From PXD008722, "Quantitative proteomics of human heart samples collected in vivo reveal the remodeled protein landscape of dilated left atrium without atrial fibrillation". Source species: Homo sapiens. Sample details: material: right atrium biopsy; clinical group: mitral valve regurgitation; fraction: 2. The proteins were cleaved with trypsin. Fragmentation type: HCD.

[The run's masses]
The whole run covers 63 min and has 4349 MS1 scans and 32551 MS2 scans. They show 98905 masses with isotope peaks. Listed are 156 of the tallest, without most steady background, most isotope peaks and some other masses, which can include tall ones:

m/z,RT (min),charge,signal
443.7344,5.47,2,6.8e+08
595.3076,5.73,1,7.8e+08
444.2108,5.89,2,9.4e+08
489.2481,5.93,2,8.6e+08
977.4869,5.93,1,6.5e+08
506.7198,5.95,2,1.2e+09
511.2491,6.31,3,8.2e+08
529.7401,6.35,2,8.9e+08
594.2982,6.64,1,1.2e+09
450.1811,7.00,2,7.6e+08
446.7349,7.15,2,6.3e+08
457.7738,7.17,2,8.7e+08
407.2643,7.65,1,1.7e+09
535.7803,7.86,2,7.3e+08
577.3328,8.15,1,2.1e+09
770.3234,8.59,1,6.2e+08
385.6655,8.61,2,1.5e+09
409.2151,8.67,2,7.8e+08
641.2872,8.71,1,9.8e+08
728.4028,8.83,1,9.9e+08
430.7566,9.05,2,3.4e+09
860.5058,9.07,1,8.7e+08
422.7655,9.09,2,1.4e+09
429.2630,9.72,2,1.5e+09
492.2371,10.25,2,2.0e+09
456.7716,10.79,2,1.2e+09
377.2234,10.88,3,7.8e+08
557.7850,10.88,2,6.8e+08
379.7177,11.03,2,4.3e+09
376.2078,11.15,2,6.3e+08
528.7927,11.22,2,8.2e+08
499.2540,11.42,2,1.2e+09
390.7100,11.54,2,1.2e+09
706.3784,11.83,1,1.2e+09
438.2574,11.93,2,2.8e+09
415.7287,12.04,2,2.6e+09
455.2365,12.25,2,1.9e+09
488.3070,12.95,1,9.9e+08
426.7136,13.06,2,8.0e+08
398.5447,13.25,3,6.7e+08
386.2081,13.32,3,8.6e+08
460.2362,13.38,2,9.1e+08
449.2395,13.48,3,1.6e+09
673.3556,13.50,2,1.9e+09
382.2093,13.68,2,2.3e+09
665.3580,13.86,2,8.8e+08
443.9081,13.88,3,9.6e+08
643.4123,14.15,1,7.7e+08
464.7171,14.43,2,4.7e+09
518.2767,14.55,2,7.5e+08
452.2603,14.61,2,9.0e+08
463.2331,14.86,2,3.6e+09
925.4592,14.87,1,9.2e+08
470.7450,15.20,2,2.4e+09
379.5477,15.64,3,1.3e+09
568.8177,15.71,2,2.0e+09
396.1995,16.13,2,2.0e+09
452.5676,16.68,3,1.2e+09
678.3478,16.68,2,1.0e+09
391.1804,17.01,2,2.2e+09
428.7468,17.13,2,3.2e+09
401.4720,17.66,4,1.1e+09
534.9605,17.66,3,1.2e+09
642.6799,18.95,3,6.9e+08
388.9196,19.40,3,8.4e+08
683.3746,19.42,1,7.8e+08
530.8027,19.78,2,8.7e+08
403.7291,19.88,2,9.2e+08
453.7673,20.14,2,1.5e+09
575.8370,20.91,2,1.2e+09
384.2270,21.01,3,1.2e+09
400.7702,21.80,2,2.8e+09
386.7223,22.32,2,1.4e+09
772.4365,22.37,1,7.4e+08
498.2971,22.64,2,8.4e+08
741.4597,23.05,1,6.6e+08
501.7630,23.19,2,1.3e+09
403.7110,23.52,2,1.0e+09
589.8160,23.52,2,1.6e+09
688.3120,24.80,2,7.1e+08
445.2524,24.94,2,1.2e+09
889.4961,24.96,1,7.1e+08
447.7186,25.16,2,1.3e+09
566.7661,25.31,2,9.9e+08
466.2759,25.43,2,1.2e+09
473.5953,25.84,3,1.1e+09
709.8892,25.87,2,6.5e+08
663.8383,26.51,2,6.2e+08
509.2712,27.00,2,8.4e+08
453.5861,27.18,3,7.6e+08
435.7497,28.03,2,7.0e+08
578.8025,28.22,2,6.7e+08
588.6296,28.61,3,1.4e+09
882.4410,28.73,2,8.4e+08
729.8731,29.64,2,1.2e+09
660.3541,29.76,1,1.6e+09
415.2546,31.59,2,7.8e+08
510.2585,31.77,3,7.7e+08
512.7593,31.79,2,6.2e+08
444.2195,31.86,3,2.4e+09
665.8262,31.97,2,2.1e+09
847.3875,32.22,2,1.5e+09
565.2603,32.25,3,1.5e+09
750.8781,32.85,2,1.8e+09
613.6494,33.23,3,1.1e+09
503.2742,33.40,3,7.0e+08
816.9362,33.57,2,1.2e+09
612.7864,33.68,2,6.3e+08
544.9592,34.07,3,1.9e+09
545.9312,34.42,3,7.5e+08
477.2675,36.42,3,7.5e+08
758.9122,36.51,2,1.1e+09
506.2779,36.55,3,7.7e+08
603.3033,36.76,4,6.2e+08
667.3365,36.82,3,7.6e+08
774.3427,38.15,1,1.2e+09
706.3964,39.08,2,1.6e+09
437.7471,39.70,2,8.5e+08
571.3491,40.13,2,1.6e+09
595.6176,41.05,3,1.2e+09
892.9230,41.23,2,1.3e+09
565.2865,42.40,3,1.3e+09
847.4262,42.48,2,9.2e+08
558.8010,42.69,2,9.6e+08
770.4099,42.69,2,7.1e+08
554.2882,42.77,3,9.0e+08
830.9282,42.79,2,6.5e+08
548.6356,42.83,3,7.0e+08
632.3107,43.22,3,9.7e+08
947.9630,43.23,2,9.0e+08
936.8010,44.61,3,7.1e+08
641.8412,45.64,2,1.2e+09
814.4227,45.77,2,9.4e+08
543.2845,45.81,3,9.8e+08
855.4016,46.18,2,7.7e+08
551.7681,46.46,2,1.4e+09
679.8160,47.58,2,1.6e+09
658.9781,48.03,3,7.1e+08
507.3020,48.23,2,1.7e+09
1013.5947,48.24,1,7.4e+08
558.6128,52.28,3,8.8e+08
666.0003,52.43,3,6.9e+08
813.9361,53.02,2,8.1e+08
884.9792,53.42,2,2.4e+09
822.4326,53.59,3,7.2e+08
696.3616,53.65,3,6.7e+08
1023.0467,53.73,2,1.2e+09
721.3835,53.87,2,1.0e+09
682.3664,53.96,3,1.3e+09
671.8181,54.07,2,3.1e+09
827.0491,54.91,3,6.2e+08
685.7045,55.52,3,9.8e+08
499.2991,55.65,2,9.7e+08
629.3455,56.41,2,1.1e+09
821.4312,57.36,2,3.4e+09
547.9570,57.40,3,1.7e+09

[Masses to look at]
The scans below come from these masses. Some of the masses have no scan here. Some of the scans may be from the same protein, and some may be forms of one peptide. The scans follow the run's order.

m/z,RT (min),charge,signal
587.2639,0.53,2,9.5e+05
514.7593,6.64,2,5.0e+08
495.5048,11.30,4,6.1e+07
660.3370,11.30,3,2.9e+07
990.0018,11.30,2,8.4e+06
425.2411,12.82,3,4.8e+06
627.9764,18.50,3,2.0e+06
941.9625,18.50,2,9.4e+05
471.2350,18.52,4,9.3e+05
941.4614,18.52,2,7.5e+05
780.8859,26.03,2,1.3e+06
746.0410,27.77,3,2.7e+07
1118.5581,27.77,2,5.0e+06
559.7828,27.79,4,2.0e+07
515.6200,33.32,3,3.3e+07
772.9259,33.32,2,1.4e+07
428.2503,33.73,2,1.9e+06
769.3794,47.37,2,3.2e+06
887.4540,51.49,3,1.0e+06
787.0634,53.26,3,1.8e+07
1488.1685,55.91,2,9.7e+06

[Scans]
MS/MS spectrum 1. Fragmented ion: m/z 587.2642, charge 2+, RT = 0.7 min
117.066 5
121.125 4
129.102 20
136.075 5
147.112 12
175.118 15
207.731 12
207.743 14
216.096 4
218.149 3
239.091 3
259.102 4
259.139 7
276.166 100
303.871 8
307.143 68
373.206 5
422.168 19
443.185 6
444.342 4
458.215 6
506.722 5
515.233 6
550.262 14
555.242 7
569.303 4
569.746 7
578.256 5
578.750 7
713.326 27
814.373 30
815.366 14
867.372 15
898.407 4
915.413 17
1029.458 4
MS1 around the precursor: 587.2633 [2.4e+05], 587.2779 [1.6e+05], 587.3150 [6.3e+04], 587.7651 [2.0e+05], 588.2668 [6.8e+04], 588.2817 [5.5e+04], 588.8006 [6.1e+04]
Call: GSNTTYKDC[Carbamidomethyl]K 0.99
From: Mth938 domain-containing protein (AAMDC, Q9H7C9)
Ions assigned:
y1	147.112
y2	307.143
y3	422.168
y4	550.262
y5	713.326
y6	814.373
y7	915.413
y7²⁺	458.215
y8	1029.458
y8²⁺	515.233
b3	259.102
b8	867.372
y1-H2O	129.102
y7-NH3	898.407
y8-NH3²⁺	506.722
b5-H2O	443.185
a2	117.066
p-H2O²⁺	578.256
p-NH3²⁺	578.750
internal-NT	216.096
Imm-Y	136.075

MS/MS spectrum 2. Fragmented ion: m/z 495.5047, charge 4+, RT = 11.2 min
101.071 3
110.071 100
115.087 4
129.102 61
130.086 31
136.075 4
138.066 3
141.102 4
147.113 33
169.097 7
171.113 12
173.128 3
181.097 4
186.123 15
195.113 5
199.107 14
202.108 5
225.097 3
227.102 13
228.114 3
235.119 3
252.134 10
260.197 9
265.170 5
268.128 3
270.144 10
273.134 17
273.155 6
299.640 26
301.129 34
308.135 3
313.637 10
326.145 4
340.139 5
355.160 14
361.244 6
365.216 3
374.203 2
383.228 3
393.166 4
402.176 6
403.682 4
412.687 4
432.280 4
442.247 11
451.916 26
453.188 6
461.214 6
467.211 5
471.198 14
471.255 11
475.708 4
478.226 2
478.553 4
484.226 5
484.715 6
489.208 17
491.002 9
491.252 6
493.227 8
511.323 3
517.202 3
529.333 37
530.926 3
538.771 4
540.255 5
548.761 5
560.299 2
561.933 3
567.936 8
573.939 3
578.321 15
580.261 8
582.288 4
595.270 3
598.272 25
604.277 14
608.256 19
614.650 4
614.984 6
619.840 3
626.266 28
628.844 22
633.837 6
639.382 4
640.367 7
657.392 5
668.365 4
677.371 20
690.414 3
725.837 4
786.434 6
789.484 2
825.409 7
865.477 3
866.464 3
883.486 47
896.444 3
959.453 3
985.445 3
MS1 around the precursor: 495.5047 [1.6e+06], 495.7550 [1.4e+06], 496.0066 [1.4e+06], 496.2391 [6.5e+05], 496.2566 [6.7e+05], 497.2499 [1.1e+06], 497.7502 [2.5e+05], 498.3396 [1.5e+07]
Call: HYTSHPTSGKPEQPATLK 0.99
From: E3 ubiquitin-protein ligase SH3RF2 (SH3RF2, Q8TEC5)
Ions assigned:
y1	147.113
y2	260.197
y3	361.244
y4	432.280
y5	529.333
y5²⁺	265.170
y6	657.392
y7	786.434
y8	883.486
y8²⁺	442.247
y11²⁺	578.321
y12²⁺	628.844
y13²⁺	677.371
y13³⁺	451.916
y16³⁺	560.299
y17³⁺	614.650
b2	301.129
b3	402.176
b4	489.208
b5	626.266
b5²⁺	313.637
b7²⁺	412.687
b9²⁺	484.715
b10²⁺	548.761
b13²⁺	725.837
b13³⁺	484.226
b15³⁺	540.255
b16³⁺	573.939
y1-H2O	129.102
y1-NH3	130.086
y5-H2O	511.323
y6-H2O	639.382
y6-NH3	640.367
y8-H2O	865.477
y8-NH3	866.464
y12-H2O²⁺	619.840
y13-H2O²⁺	668.365
b4-H2O	471.198
b5-H2O	608.256
b7-H2O²⁺	403.682
b9-H2O²⁺	475.708
a2	273.134
a4	461.214
a5	598.272
p-H2O⁴⁺	491.002
p-NH3⁴⁺	491.252
internal-PA-CO	141.102
internal-PA	169.097
internal-PT-CO	171.113
internal-PT-H2O	181.097
internal-GK	186.123
internal-PT	199.107
internal-SH	225.097
internal-PE	227.102
internal-HP	235.119
internal-PAT-H2O	252.134
internal-PAT	270.144
internal-SGK	273.155
internal-TSH-H2O	308.135
internal-TSH	326.145
internal-PEQ	355.160
internal-TSGK	374.203
internal-PATL	383.228
internal-PTSGK	471.255
Imm-Q	101.071
Imm-H	110.071
Imm-Y	136.075
y17³⁺ M+1	614.984

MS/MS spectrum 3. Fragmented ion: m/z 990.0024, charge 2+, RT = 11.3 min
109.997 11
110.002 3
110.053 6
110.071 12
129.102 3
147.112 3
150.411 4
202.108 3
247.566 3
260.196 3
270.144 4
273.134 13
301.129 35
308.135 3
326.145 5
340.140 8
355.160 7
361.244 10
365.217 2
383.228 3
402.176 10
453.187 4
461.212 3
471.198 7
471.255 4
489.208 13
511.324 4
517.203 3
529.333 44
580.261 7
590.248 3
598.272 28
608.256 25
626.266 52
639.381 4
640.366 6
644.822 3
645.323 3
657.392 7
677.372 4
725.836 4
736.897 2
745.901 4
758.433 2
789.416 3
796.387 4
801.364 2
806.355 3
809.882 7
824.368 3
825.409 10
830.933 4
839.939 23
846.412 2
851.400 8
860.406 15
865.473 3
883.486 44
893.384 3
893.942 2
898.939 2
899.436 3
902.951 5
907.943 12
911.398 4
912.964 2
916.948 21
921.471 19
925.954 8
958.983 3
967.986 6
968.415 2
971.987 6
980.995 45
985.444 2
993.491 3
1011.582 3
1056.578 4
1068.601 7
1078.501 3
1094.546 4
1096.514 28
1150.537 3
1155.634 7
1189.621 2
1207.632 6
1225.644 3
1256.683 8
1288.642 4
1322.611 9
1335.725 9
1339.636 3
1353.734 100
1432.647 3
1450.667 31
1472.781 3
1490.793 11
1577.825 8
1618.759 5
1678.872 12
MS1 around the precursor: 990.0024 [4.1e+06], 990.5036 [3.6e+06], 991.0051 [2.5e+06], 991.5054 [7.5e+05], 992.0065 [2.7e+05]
The same neutral mass as scan 2, at another charge and at about the same time. The peaks in common include scan 2's b13²⁺, y1, y2, y3, y5, y6, y8 and y13²⁺.
Call: HYTSHPTSGKPEQPATLK 0.99
From: E3 ubiquitin-protein ligase SH3RF2 (SH3RF2, Q8TEC5)
Ions assigned:
y1	147.112
y2	260.196
y3	361.244
y5	529.333
y6	657.392
y8	883.486
y9	1011.582
y10	1068.601
y11	1155.634
y12	1256.683
y13	1353.734
y13²⁺	677.372
y14	1490.793
y14²⁺	745.901
y15	1577.825
y15²⁺	789.416
y16	1678.872
y16²⁺	839.939
y17²⁺	921.471
b2	301.129
b3	402.176
b4	489.208
b5	626.266
b7	824.368
b8	911.398
b9	968.415
b10	1096.514
b12	1322.611
b13	1450.667
b13²⁺	725.836
b15	1618.759
b15²⁺	809.882
b16²⁺	860.406
b17²⁺	916.948
y1-H2O	129.102
y5-H2O	511.324
y6-H2O	639.381
y6-NH3	640.366
y8-H2O	865.473
y13-H2O	1335.725
y14-H2O	1472.781
y14-H2O²⁺	736.897
y16-H2O²⁺	830.933
y17-NH3²⁺	912.964
b4-H2O	471.198
b5-H2O	608.256
b7-H2O	806.355
b8-H2O	893.384
b10-H2O	1078.501
b13-H2O	1432.647
b15-NH3²⁺	801.364
b16-H2O²⁺	851.400
b17-H2O²⁺	907.943
a2	273.134
a4	461.212
a5	598.272
p-H2O²⁺	980.995
internal-PAT	270.144
internal-TSH-H2O	308.135
internal-TSH	326.145
internal-PEQ	355.160
internal-PATL	383.228
internal-PTSGK	471.255
Imm-H	110.071

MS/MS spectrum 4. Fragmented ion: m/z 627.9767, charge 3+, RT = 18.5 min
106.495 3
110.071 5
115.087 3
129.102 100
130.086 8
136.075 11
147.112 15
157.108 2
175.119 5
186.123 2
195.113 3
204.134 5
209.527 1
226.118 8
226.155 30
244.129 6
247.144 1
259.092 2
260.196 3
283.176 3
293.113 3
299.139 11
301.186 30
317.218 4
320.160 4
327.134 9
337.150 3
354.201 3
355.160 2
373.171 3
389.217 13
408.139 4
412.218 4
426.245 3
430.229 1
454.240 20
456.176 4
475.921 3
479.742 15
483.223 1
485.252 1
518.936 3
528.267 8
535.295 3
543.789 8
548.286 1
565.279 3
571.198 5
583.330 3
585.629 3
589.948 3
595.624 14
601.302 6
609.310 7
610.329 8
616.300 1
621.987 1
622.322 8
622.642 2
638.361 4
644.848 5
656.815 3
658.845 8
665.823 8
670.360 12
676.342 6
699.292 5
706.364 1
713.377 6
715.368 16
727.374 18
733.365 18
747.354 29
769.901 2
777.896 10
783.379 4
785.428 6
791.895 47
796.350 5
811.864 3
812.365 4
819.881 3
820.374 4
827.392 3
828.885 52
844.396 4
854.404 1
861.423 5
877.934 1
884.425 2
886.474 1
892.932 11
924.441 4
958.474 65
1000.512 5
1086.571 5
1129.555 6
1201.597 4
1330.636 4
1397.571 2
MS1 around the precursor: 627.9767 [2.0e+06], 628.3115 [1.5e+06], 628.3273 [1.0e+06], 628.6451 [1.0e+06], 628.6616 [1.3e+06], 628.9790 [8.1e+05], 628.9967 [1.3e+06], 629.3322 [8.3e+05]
Call: PKYYEDKPQGGAC[Carbamidomethyl]AGLK 0.99
From: Cytochrome c oxidase assembly factor 5 (COA5, Q86WW8)
Ions assigned:
y1	147.112
y2	260.196
y3	317.218
y5	548.286
y7	676.342
y8	733.365
y9	861.423
y10	958.474
y10²⁺	479.742
y11	1086.571
y11²⁺	543.789
y12	1201.597
y12²⁺	601.302
y13	1330.636
y13²⁺	665.823
y14²⁺	747.354
y15²⁺	828.885
y16²⁺	892.932
y16³⁺	595.624
b2	226.155
b3	389.217
b3²⁺	195.113
b6	796.350
b7	924.441
b15²⁺	811.864
y1-H2O	129.102
y1-NH3	130.086
y9-NH3	844.396
y13-H2O²⁺	656.815
y15-H2O²⁺	819.881
y15-NH3²⁺	820.374
y16-NH3²⁺	884.425
internal-PQ	226.118
internal-DK	244.129
internal-YE	293.113
internal-YY-CO	299.139
internal-YY	327.134
internal-EDK-H2O	355.160
internal-EDK	373.171
internal-YED	408.139
internal-YYE	456.176
internal-YYED	571.198
Imm-Y	136.075
b15²⁺ M+1	812.365

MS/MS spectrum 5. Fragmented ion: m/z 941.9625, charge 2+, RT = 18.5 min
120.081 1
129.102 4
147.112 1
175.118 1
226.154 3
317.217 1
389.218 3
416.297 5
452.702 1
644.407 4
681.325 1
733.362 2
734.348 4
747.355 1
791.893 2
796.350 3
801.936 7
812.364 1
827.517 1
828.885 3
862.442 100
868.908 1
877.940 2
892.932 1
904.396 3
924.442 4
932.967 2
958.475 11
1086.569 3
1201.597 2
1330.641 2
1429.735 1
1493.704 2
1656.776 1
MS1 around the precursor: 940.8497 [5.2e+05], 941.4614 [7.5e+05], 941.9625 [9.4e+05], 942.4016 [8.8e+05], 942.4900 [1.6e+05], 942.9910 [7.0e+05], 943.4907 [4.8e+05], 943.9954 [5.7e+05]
Call: PKYYEDKPQGGAC[Carbamidomethyl]AGLK picked at isotope +1 0.99
From: Cytochrome c oxidase assembly factor 5 (COA5, Q86WW8)
Ions assigned:
y1	147.112
y3	317.217
y8	733.362
y10	958.475
y11	1086.569
y12	1201.597
y13	1330.641
y14	1493.704
y14²⁺	747.355
y15	1656.776
y15²⁺	828.885
y16²⁺	892.932
b2	226.154
b3	389.218
b5	681.325
b6	796.350
b7	924.442
y1-H2O	129.102

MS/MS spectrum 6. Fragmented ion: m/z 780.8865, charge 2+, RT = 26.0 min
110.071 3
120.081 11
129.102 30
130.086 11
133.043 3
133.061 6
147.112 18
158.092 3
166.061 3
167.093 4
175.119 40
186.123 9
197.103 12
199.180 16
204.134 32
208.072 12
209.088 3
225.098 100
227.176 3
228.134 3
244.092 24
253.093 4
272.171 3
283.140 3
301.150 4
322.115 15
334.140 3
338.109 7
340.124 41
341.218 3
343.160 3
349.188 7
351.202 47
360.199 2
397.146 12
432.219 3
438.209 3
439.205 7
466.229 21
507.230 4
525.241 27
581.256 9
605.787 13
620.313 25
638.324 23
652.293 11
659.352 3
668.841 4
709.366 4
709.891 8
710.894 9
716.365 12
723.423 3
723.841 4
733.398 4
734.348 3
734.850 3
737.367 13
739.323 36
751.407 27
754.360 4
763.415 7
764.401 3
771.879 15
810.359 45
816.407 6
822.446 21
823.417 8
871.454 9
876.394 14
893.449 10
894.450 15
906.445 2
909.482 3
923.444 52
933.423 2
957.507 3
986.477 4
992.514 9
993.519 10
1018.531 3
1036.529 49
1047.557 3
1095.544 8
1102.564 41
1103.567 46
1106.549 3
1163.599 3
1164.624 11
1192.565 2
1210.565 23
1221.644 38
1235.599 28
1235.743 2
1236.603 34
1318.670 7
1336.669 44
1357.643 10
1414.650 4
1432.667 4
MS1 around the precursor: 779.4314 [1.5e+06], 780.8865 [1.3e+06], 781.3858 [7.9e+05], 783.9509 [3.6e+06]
Call: SHDGKLLASADDFGK 0.99
From: Echinoderm microtubule-associated protein-like 2 (EML2, O95834)
Ions assigned:
y1	147.112
y2	204.134
y3	351.202
y4	466.229
y5	581.256
y6	652.293
y7	739.323
y8	810.359
y9	923.444
y10	1036.529
y11	1164.624
y12	1221.644
y13	1336.669
y13²⁺	668.841
y14²⁺	737.367
b2	225.098
b3	340.124
b4	397.146
b5	525.241
b6	638.324
b7	751.407
b8	822.446
b9	909.482
b11	1095.544
b12	1210.565
b12²⁺	605.787
b13	1357.643
b14	1414.650
y1-H2O	129.102
y1-NH3	130.086
y2-H2O	186.123
y13-H2O	1318.670
b3-H2O	322.115
b5-H2O	507.230
b6-H2O	620.313
b7-H2O	733.398
b12-H2O	1192.565
a2	197.103
p-H2O²⁺	771.879
internal-LL-CO	199.180
internal-LL	227.176
internal-HD	253.093
internal-DGK	301.150
internal-HDGK	438.209
Imm-H	110.071
Imm-F	120.081

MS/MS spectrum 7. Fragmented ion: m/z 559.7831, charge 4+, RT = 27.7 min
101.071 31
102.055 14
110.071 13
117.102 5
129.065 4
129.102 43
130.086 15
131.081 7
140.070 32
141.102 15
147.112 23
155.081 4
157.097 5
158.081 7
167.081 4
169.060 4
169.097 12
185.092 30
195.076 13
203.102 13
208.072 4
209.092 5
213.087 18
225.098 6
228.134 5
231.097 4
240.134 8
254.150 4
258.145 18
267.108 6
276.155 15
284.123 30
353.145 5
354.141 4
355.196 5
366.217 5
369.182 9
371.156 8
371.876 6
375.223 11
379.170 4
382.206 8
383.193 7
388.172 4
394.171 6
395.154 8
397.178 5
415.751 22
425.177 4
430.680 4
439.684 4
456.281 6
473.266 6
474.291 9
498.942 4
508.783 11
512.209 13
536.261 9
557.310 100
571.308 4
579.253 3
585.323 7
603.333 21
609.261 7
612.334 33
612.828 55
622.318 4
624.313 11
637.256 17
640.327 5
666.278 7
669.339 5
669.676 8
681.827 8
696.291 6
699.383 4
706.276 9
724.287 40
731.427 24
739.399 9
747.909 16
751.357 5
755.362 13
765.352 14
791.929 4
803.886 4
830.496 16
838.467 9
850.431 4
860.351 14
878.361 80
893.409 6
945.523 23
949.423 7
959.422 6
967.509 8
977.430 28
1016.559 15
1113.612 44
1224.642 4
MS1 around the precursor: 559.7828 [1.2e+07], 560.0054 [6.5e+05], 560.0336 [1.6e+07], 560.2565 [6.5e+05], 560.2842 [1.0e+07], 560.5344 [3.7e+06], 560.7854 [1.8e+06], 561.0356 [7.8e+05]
Call: ETGTEHSPGVQPADVKEVVEK 0.99
From: Mth938 domain-containing protein (AAMDC, Q9H7C9)
Ions assigned:
y1	147.112
y2	276.155
y3	375.223
y4	474.291
y5	603.333
y6	731.427
y6²⁺	366.217
y7	830.496
y7²⁺	415.751
y8	945.523
y8²⁺	473.266
y9	1016.559
y9²⁺	508.783
y10	1113.612
y10²⁺	557.310
y10³⁺	371.876
y13²⁺	699.383
y14²⁺	747.909
y14³⁺	498.942
y19³⁺	669.339
b2	231.097
y1-H2O	129.102
y1-NH3	130.086
y2-H2O	258.145
y4-H2O	456.281
y5-H2O	585.323
y11-NH3	1224.642
y11-H2O²⁺	612.334
y11-NH3²⁺	612.828
y14-NH3²⁺	739.399
b2-H2O	213.087
b4-H2O	371.156
b6-H2O	637.256
b7-H2O	724.287
b9-H2O	878.361
b9-H2O²⁺	439.684
b10-H2O	977.430
a1	102.055
a2	203.102
internal-PA-CO	141.102
internal-PG	155.081
internal-GV	157.097
internal-SP-H2O	167.081
internal-PA	169.097
internal-SP	185.092
internal-HS	225.098
internal-VQ	228.134
internal-PGV	254.150
internal-EH	267.108
internal-PAD	284.123
internal-EHS	354.141
internal-HSPG	379.170
internal-PGVQ	382.206
internal-PADV	383.193
internal-GTEH	425.177
internal-PADVKE	640.327
Imm-Q	101.071
Imm-H	110.071
y19³⁺ M+1	669.676

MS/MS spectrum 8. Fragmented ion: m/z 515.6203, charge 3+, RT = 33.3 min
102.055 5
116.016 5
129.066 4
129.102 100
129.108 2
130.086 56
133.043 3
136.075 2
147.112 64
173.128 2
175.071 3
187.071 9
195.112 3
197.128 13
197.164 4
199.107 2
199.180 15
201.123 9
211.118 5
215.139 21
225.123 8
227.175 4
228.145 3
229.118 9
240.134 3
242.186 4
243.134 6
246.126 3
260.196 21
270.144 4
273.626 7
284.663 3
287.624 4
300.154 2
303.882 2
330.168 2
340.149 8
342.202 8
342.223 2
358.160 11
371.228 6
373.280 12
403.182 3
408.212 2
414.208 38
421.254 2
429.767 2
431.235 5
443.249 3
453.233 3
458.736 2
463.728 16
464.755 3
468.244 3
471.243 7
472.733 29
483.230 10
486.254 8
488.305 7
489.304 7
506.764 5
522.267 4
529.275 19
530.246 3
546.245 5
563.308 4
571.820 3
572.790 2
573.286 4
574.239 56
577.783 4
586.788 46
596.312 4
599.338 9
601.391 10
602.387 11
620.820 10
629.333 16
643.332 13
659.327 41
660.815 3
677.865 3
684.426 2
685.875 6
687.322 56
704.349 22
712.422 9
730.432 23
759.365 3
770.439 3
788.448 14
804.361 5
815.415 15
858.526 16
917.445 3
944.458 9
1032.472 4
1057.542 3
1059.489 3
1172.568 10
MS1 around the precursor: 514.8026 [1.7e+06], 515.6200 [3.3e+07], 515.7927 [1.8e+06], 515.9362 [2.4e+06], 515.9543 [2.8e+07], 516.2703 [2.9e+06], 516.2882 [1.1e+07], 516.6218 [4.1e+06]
Call: ARADC[Carbamidomethyl]IKEIDLLK 0.99
From: Serine/threonine-protein kinase Nek7 (NEK7, Q8TDX7)
Ions assigned:
y1	147.112
y2	260.196
y3	373.280
y4	488.305
y5	601.391
y6	730.432
y7	858.526
y7²⁺	429.767
b2	228.145
b4	414.208
b5	574.239
b5²⁺	287.624
b6	687.322
b7	815.415
b7²⁺	408.212
b8	944.458
b8²⁺	472.733
b9	1057.542
b9²⁺	529.275
b10	1172.568
b10²⁺	586.788
b11²⁺	643.332
y1-H2O	129.102
y1-NH3	130.086
y2-H2O	242.186
y6-H2O	712.422
y7-NH3²⁺	421.254
b2-NH3	211.118
b8-H2O²⁺	463.728
b10-H2O²⁺	577.783
a5	546.245
a6	659.327
internal-AD	187.071
internal-LL-CO	199.180
internal-ID-CO	201.123
internal-LL	227.175
internal-ID	229.118
internal-EID-H2O	340.149
internal-IDL	342.202
internal-EID	358.160
internal-IKE	371.228
internal-EIDL	471.243
internal-KEID	486.254
Imm-E	102.055
Imm-C(cam)	133.043
Probably co-isolated: EIGELTQLK, 2+, precursor 515.79. Ions: b2 243.134, b3 300.154, y4 489.304, y5 602.387, y7 788.448

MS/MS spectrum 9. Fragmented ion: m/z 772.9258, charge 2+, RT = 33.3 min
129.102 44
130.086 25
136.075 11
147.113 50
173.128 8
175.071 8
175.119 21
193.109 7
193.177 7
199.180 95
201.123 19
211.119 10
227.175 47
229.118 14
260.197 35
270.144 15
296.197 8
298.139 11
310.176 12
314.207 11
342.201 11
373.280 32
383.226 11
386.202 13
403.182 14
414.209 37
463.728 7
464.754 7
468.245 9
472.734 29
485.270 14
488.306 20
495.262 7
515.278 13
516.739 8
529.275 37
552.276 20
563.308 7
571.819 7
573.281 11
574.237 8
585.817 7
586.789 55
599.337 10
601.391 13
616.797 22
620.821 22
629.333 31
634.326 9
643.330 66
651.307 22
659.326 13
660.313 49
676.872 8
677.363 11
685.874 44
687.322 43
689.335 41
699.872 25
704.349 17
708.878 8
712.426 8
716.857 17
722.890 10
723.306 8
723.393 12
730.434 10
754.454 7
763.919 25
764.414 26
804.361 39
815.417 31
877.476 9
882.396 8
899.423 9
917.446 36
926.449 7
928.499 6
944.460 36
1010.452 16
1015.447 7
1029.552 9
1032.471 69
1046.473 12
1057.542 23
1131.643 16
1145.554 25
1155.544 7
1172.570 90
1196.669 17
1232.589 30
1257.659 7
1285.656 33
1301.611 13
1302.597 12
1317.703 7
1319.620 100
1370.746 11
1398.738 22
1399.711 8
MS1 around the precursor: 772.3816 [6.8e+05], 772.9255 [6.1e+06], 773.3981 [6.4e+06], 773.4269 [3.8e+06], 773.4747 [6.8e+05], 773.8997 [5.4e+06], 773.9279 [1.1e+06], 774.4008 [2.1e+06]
The same neutral mass as scan 8, in a different charge state and at about the same time. Shared peaks include that scan's b10²⁺, b11²⁺, y1, y2, y3, y4, y5 and y6.
Call: ARADC[Carbamidomethyl]IKEIDLLK 0.99
From: Serine/threonine-protein kinase Nek7 (NEK7, Q8TDX7)
Ions assigned:
y1	147.113
y2	260.197
y3	373.280
y4	488.306
y5	601.391
y6	730.434
y9	1131.643
y11	1317.703
b4	414.209
b5	574.237
b6	687.322
b7	815.417
b8	944.460
b8²⁺	472.734
b9	1057.542
b9²⁺	529.275
b10	1172.570
b10²⁺	586.789
b11	1285.656
b11²⁺	643.330
b12	1398.738
b12²⁺	699.872
y1-H2O	129.102
y1-NH3	130.086
y6-H2O	712.426
b2-NH3	211.119
b8-H2O	926.449
b8-H2O²⁺	463.728
b10-NH3	1155.544
b11-H2O²⁺	634.326
a6	659.326
a9	1029.552
a11	1257.659
a12	1370.746
p-H2O²⁺	763.919
p-NH3²⁺	764.414
internal-IDL	342.201
Probably co-isolated: LLSSLDIDHNQYK, 2+, precursor 773.40. Ions: b2 227.175, y2 310.176, b3 314.207, y4 552.276, y5 689.335, y6 804.361, y7 917.446, y8 1032.471, y9 1145.554, y10 1232.589, y11 1319.620

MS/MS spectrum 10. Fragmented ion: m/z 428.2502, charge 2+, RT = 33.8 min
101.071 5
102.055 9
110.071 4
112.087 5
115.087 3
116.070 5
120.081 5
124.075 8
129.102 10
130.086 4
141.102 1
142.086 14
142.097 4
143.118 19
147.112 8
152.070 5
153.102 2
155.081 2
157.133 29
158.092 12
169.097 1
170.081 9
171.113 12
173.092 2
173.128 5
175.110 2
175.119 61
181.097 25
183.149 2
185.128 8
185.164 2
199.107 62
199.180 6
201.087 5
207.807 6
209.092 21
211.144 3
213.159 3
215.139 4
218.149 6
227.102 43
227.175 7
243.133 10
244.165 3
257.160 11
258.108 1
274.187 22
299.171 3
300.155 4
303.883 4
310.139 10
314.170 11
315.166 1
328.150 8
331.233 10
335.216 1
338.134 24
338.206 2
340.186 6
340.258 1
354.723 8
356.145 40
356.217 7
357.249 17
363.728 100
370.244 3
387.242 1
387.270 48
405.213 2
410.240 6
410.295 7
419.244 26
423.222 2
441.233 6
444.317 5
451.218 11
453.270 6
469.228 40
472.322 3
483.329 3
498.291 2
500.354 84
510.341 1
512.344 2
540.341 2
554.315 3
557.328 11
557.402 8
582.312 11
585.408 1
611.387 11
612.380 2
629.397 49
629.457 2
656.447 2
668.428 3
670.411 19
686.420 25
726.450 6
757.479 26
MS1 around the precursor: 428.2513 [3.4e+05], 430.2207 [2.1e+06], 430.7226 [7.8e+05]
Call: EPELLVR 0.99
From: Neutral alpha-glucosidase AB (GANAB, Q14697) (or a close relative)
Ions assigned:
y1	175.119
y2	274.187
y3	387.270
y4	500.354
y5	629.397
y6	726.450
y6²⁺	363.728
b2	227.102
b3	356.145
b4	469.228
b5	582.312
y1-NH3	158.092
y2-NH3	257.160
y3-NH3	370.244
y4-NH3	483.329
y5-H2O	611.387
y6-H2O²⁺	354.723
b2-H2O	209.092
b3-H2O	338.134
b4-H2O	451.218
a1	102.055
a2	199.107
a3	328.150
a4	441.233
a5	554.315
p-H2O²⁺	419.244
internal-LV-CO	185.164
internal-LL-CO	199.180
internal-LV	213.159
internal-EL-CO	215.139
internal-LL	227.175
internal-EL	243.133
internal-ELL-H2O	338.206
internal-PEL	340.186
internal-ELL	356.217
internal-PELL	453.270
Imm-R-NH3	112.087
Probably co-isolated: ALLEAPLK, 2+, precursor 427.77. Ions: y1 147.112, b2 185.128, y3 357.249, b5 498.291, y5 557.328, y6 670.411

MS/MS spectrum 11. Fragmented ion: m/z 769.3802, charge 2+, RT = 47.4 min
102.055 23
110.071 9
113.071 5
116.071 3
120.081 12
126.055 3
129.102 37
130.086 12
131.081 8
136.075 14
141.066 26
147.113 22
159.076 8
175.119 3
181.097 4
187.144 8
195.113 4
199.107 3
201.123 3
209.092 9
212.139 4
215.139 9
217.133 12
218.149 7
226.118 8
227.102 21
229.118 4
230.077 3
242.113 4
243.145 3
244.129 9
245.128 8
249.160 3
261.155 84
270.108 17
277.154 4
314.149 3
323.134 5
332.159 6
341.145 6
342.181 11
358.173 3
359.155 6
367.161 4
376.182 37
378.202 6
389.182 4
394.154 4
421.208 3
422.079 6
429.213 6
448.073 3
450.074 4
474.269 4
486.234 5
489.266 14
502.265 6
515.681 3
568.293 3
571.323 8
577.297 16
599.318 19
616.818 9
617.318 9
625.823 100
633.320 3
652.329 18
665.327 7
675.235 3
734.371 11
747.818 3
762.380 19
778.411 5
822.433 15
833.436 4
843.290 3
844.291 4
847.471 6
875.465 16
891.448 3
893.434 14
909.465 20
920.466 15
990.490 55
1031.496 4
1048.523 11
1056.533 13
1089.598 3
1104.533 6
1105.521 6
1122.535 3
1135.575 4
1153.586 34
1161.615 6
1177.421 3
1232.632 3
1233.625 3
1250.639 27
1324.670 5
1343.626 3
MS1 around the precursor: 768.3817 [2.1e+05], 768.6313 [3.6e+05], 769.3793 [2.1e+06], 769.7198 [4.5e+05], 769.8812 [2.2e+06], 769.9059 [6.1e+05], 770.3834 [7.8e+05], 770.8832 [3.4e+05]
Call: GTEPPFSGIYLN[Deamidated]NK 0.99
From: Methionine-R-sulfoxide reductase B2, mitochondrial (MSRB2, Q9Y3D2)
Ions assigned:
y1	147.113
y2	261.155
y3	376.182
y4	489.266
y5	652.329
y7	822.433
y8	909.465
y9	1056.533
y10	1153.586
y10²⁺	577.297
y11	1250.639
y11²⁺	625.823
b2	159.076
y1-H2O	129.102
y1-NH3	130.086
y2-H2O	243.145
y2-NH3	244.129
y3-H2O	358.173
y3-NH3	359.155
y8-H2O	891.448
y10-H2O	1135.575
y10-H2O²⁺	568.293
y11-H2O	1232.632
y11-H2O²⁺	616.818
b2-H2O	141.066
b3-H2O	270.108
b4-H2O	367.161
a2	131.081
internal-PP	195.113
internal-EP-CO	199.107
internal-LN[Deamidated]-CO	201.123
internal-EP-H2O	209.092
internal-PF-CO	217.133
internal-EP	227.102
internal-LN[Deamidated]	229.118
internal-N[Deamidated]N	230.077
internal-PF	245.128
internal-IY-CO	249.160
internal-IY	277.154
internal-PFS-H2O	314.149
internal-PFS	332.159
internal-PPF	342.181
internal-PFSG	389.182
internal-SGIY	421.208
internal-PPFS	429.213
internal-PPFSG	486.234
internal-PFSGI	502.265
internal-PPFSGI	599.318
internal-PFSGIY	665.327
Imm-E	102.055
Imm-F	120.081
Imm-Y	136.075
y11-H2O²⁺ M+1	617.318
y11-H2O M+1	1233.625

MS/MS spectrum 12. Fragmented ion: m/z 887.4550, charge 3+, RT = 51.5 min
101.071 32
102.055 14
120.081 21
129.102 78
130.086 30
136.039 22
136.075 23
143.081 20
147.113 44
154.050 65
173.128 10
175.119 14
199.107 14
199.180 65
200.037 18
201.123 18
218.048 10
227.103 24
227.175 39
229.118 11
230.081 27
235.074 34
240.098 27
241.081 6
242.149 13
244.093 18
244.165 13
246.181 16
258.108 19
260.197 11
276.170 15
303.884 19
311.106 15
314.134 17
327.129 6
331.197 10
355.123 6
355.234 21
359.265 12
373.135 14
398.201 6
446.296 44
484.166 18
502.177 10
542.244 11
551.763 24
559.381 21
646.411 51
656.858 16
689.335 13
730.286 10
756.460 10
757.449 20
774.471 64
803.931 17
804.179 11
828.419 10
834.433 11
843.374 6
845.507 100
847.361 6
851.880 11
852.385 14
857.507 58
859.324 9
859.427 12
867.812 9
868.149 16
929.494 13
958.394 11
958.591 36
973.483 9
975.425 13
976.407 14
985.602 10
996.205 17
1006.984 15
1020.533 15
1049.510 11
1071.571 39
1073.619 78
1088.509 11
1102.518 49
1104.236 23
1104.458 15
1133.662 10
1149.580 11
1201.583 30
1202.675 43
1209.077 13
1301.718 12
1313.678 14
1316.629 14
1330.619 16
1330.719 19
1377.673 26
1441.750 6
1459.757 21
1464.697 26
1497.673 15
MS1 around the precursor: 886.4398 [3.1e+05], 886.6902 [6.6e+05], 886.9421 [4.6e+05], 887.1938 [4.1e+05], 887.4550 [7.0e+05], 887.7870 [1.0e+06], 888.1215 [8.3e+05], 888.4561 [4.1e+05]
Call: ILQC[Carbamidomethyl]TKDNEVEQEDLAQSLSLVK 0.99
From: A-kinase anchor protein 13 (AKAP13, Q12802)
Ions assigned:
y1	147.113
y2	246.181
y3	359.265
y4	446.296
y5	559.381
y6	646.411
y7	774.471
y8	845.507
y9	958.591
y10	1073.619
y12	1330.719
y13	1459.757
b2	227.175
b3	355.234
b7	859.427
b8	973.483
b9	1102.518
b9²⁺	551.763
b10	1201.583
b11	1330.619
b14²⁺	851.880
y1-H2O	129.102
y1-NH3	130.086
y7-H2O	756.460
y7-NH3	757.449
y12-H2O²⁺	656.858
y13-H2O	1441.750
y21-NH3²⁺	1209.077
b14-NH3²⁺	843.374
a2	199.180
internal-SL-CO	173.128
internal-SL	201.123
internal-EV	229.118
internal-EQ-H2O	240.098
internal-LQ	242.149
internal-NE	244.093
internal-EQ	258.108
internal-QED-H2O	355.123
internal-QED	373.135
internal-EQED	502.177
Imm-Q	101.071
Imm-E	102.055
b14²⁺ M+1	852.385

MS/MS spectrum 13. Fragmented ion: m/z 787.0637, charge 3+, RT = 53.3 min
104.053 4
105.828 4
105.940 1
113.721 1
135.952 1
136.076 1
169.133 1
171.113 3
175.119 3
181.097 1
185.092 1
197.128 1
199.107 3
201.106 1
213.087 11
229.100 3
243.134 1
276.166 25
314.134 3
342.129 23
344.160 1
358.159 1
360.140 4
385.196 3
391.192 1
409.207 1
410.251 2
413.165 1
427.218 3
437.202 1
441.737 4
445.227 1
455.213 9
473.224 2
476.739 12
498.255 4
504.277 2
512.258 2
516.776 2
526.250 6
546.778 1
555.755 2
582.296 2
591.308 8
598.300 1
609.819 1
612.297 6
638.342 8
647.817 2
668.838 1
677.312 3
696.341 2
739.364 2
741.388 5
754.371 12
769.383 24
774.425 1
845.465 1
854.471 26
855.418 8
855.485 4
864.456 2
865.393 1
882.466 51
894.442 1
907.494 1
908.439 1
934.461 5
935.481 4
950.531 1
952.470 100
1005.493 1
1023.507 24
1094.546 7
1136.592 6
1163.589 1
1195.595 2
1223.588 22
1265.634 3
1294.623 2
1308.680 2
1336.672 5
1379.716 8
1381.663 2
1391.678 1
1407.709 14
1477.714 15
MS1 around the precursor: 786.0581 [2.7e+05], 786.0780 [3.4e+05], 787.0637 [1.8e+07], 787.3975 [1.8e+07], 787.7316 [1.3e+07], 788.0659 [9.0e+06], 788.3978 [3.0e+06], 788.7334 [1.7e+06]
Call: GRPVPMMIPDELAPTYSLDTR 0.99
From: Echinoderm microtubule-associated protein-like 2 (EML2, O95834)
Ions assigned:
y1	175.119
y2	276.166
y3	391.192
y4	504.277
y5	591.308
y6	754.371
y7	855.418
y8	952.470
y8²⁺	476.739
y9	1023.507
y9²⁺	512.258
y10	1136.592
y11	1265.634
y13	1477.714
y13²⁺	739.364
b4	410.251
b6	638.342
b7	769.383
b7²⁺	385.196
b8	882.466
b8²⁺	441.737
b10	1094.546
b11	1223.588
b11²⁺	612.297
b12	1336.672
b12²⁺	668.838
b13	1407.709
y8-H2O	934.461
y9-H2O	1005.493
b8-H2O	864.456
a7	741.388
a8	854.471
a11	1195.595
a12	1308.680
a13	1379.716
internal-PV-CO	169.133
internal-PT-CO	171.113
internal-PT-H2O	181.097
internal-PD-CO	185.092
internal-PV	197.128
internal-PT	199.107
internal-PM-CO	201.106
internal-PD	213.087
internal-PM	229.100
internal-EL	243.134
internal-PDE	342.129
internal-DEL	358.159
internal-PMM	360.140
internal-IPDE	455.213
internal-PMMI	473.224
internal-PDELA	526.250
internal-PTYSLD	677.312
Imm-M	104.053
Imm-Y	136.076

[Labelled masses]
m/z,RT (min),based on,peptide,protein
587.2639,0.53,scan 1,GSNTTYKDC[Carbamidomethyl]K,AAMDC
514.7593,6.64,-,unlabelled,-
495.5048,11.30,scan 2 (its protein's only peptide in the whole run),HYTSHPTSGKPEQPATLK,SH3RF2 (rests on one peptide)
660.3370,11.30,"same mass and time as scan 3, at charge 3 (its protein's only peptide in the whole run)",HYTSHPTSGKPEQPATLK,SH3RF2 (rests on one peptide)
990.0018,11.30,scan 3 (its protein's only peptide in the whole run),HYTSHPTSGKPEQPATLK,SH3RF2 (rests on one peptide)
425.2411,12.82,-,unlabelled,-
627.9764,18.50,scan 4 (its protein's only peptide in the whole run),PKYYEDKPQGGAC[Carbamidomethyl]AGLK,COA5 (rests on one peptide)
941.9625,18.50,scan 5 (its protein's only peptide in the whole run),PKYYEDKPQGGAC[Carbamidomethyl]AGLK picked at isotope +1,COA5 (rests on one peptide)
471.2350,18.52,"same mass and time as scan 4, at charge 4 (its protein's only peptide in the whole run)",PKYYEDKPQGGAC[Carbamidomethyl]AGLK,COA5 (rests on one peptide)
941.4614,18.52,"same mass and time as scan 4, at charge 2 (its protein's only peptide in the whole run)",PKYYEDKPQGGAC[Carbamidomethyl]AGLK,COA5 (rests on one peptide)
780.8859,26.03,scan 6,SHDGKLLASADDFGK,EML2
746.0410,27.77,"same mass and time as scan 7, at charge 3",ETGTEHSPGVQPADVKEVVEK,AAMDC
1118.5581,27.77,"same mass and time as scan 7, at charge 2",ETGTEHSPGVQPADVKEVVEK,AAMDC
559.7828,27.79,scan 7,ETGTEHSPGVQPADVKEVVEK,AAMDC
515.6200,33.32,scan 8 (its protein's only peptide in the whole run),ARADC[Carbamidomethyl]IKEIDLLK,NEK7 (rests on one peptide)
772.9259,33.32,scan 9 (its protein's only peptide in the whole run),ARADC[Carbamidomethyl]IKEIDLLK,NEK7 (rests on one peptide)
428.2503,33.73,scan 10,EPELLVR,GANAB (or a close relative)
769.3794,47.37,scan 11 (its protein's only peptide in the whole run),GTEPPFSGIYLN[Deamidated]NK,MSRB2 (rests on one peptide)
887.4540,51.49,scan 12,ILQC[Carbamidomethyl]TKDNEVEQEDLAQSLSLVK,AKAP13
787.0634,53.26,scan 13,GRPVPMMIPDELAPTYSLDTR,EML2
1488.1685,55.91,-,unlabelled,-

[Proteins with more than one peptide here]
- Scans 1 and 7: 2 peptides of Mth938 domain-containing protein (AAMDC, Q9H7C9). These scans cover residues 18-27 and 40-60 of its 122 residues.
- Scans 6 and 13: 2 peptides of Echinoderm microtubule-associated protein-like 2 (EML2, O95834). These scans cover residues 27-47 and 582-596 of its 649 residues.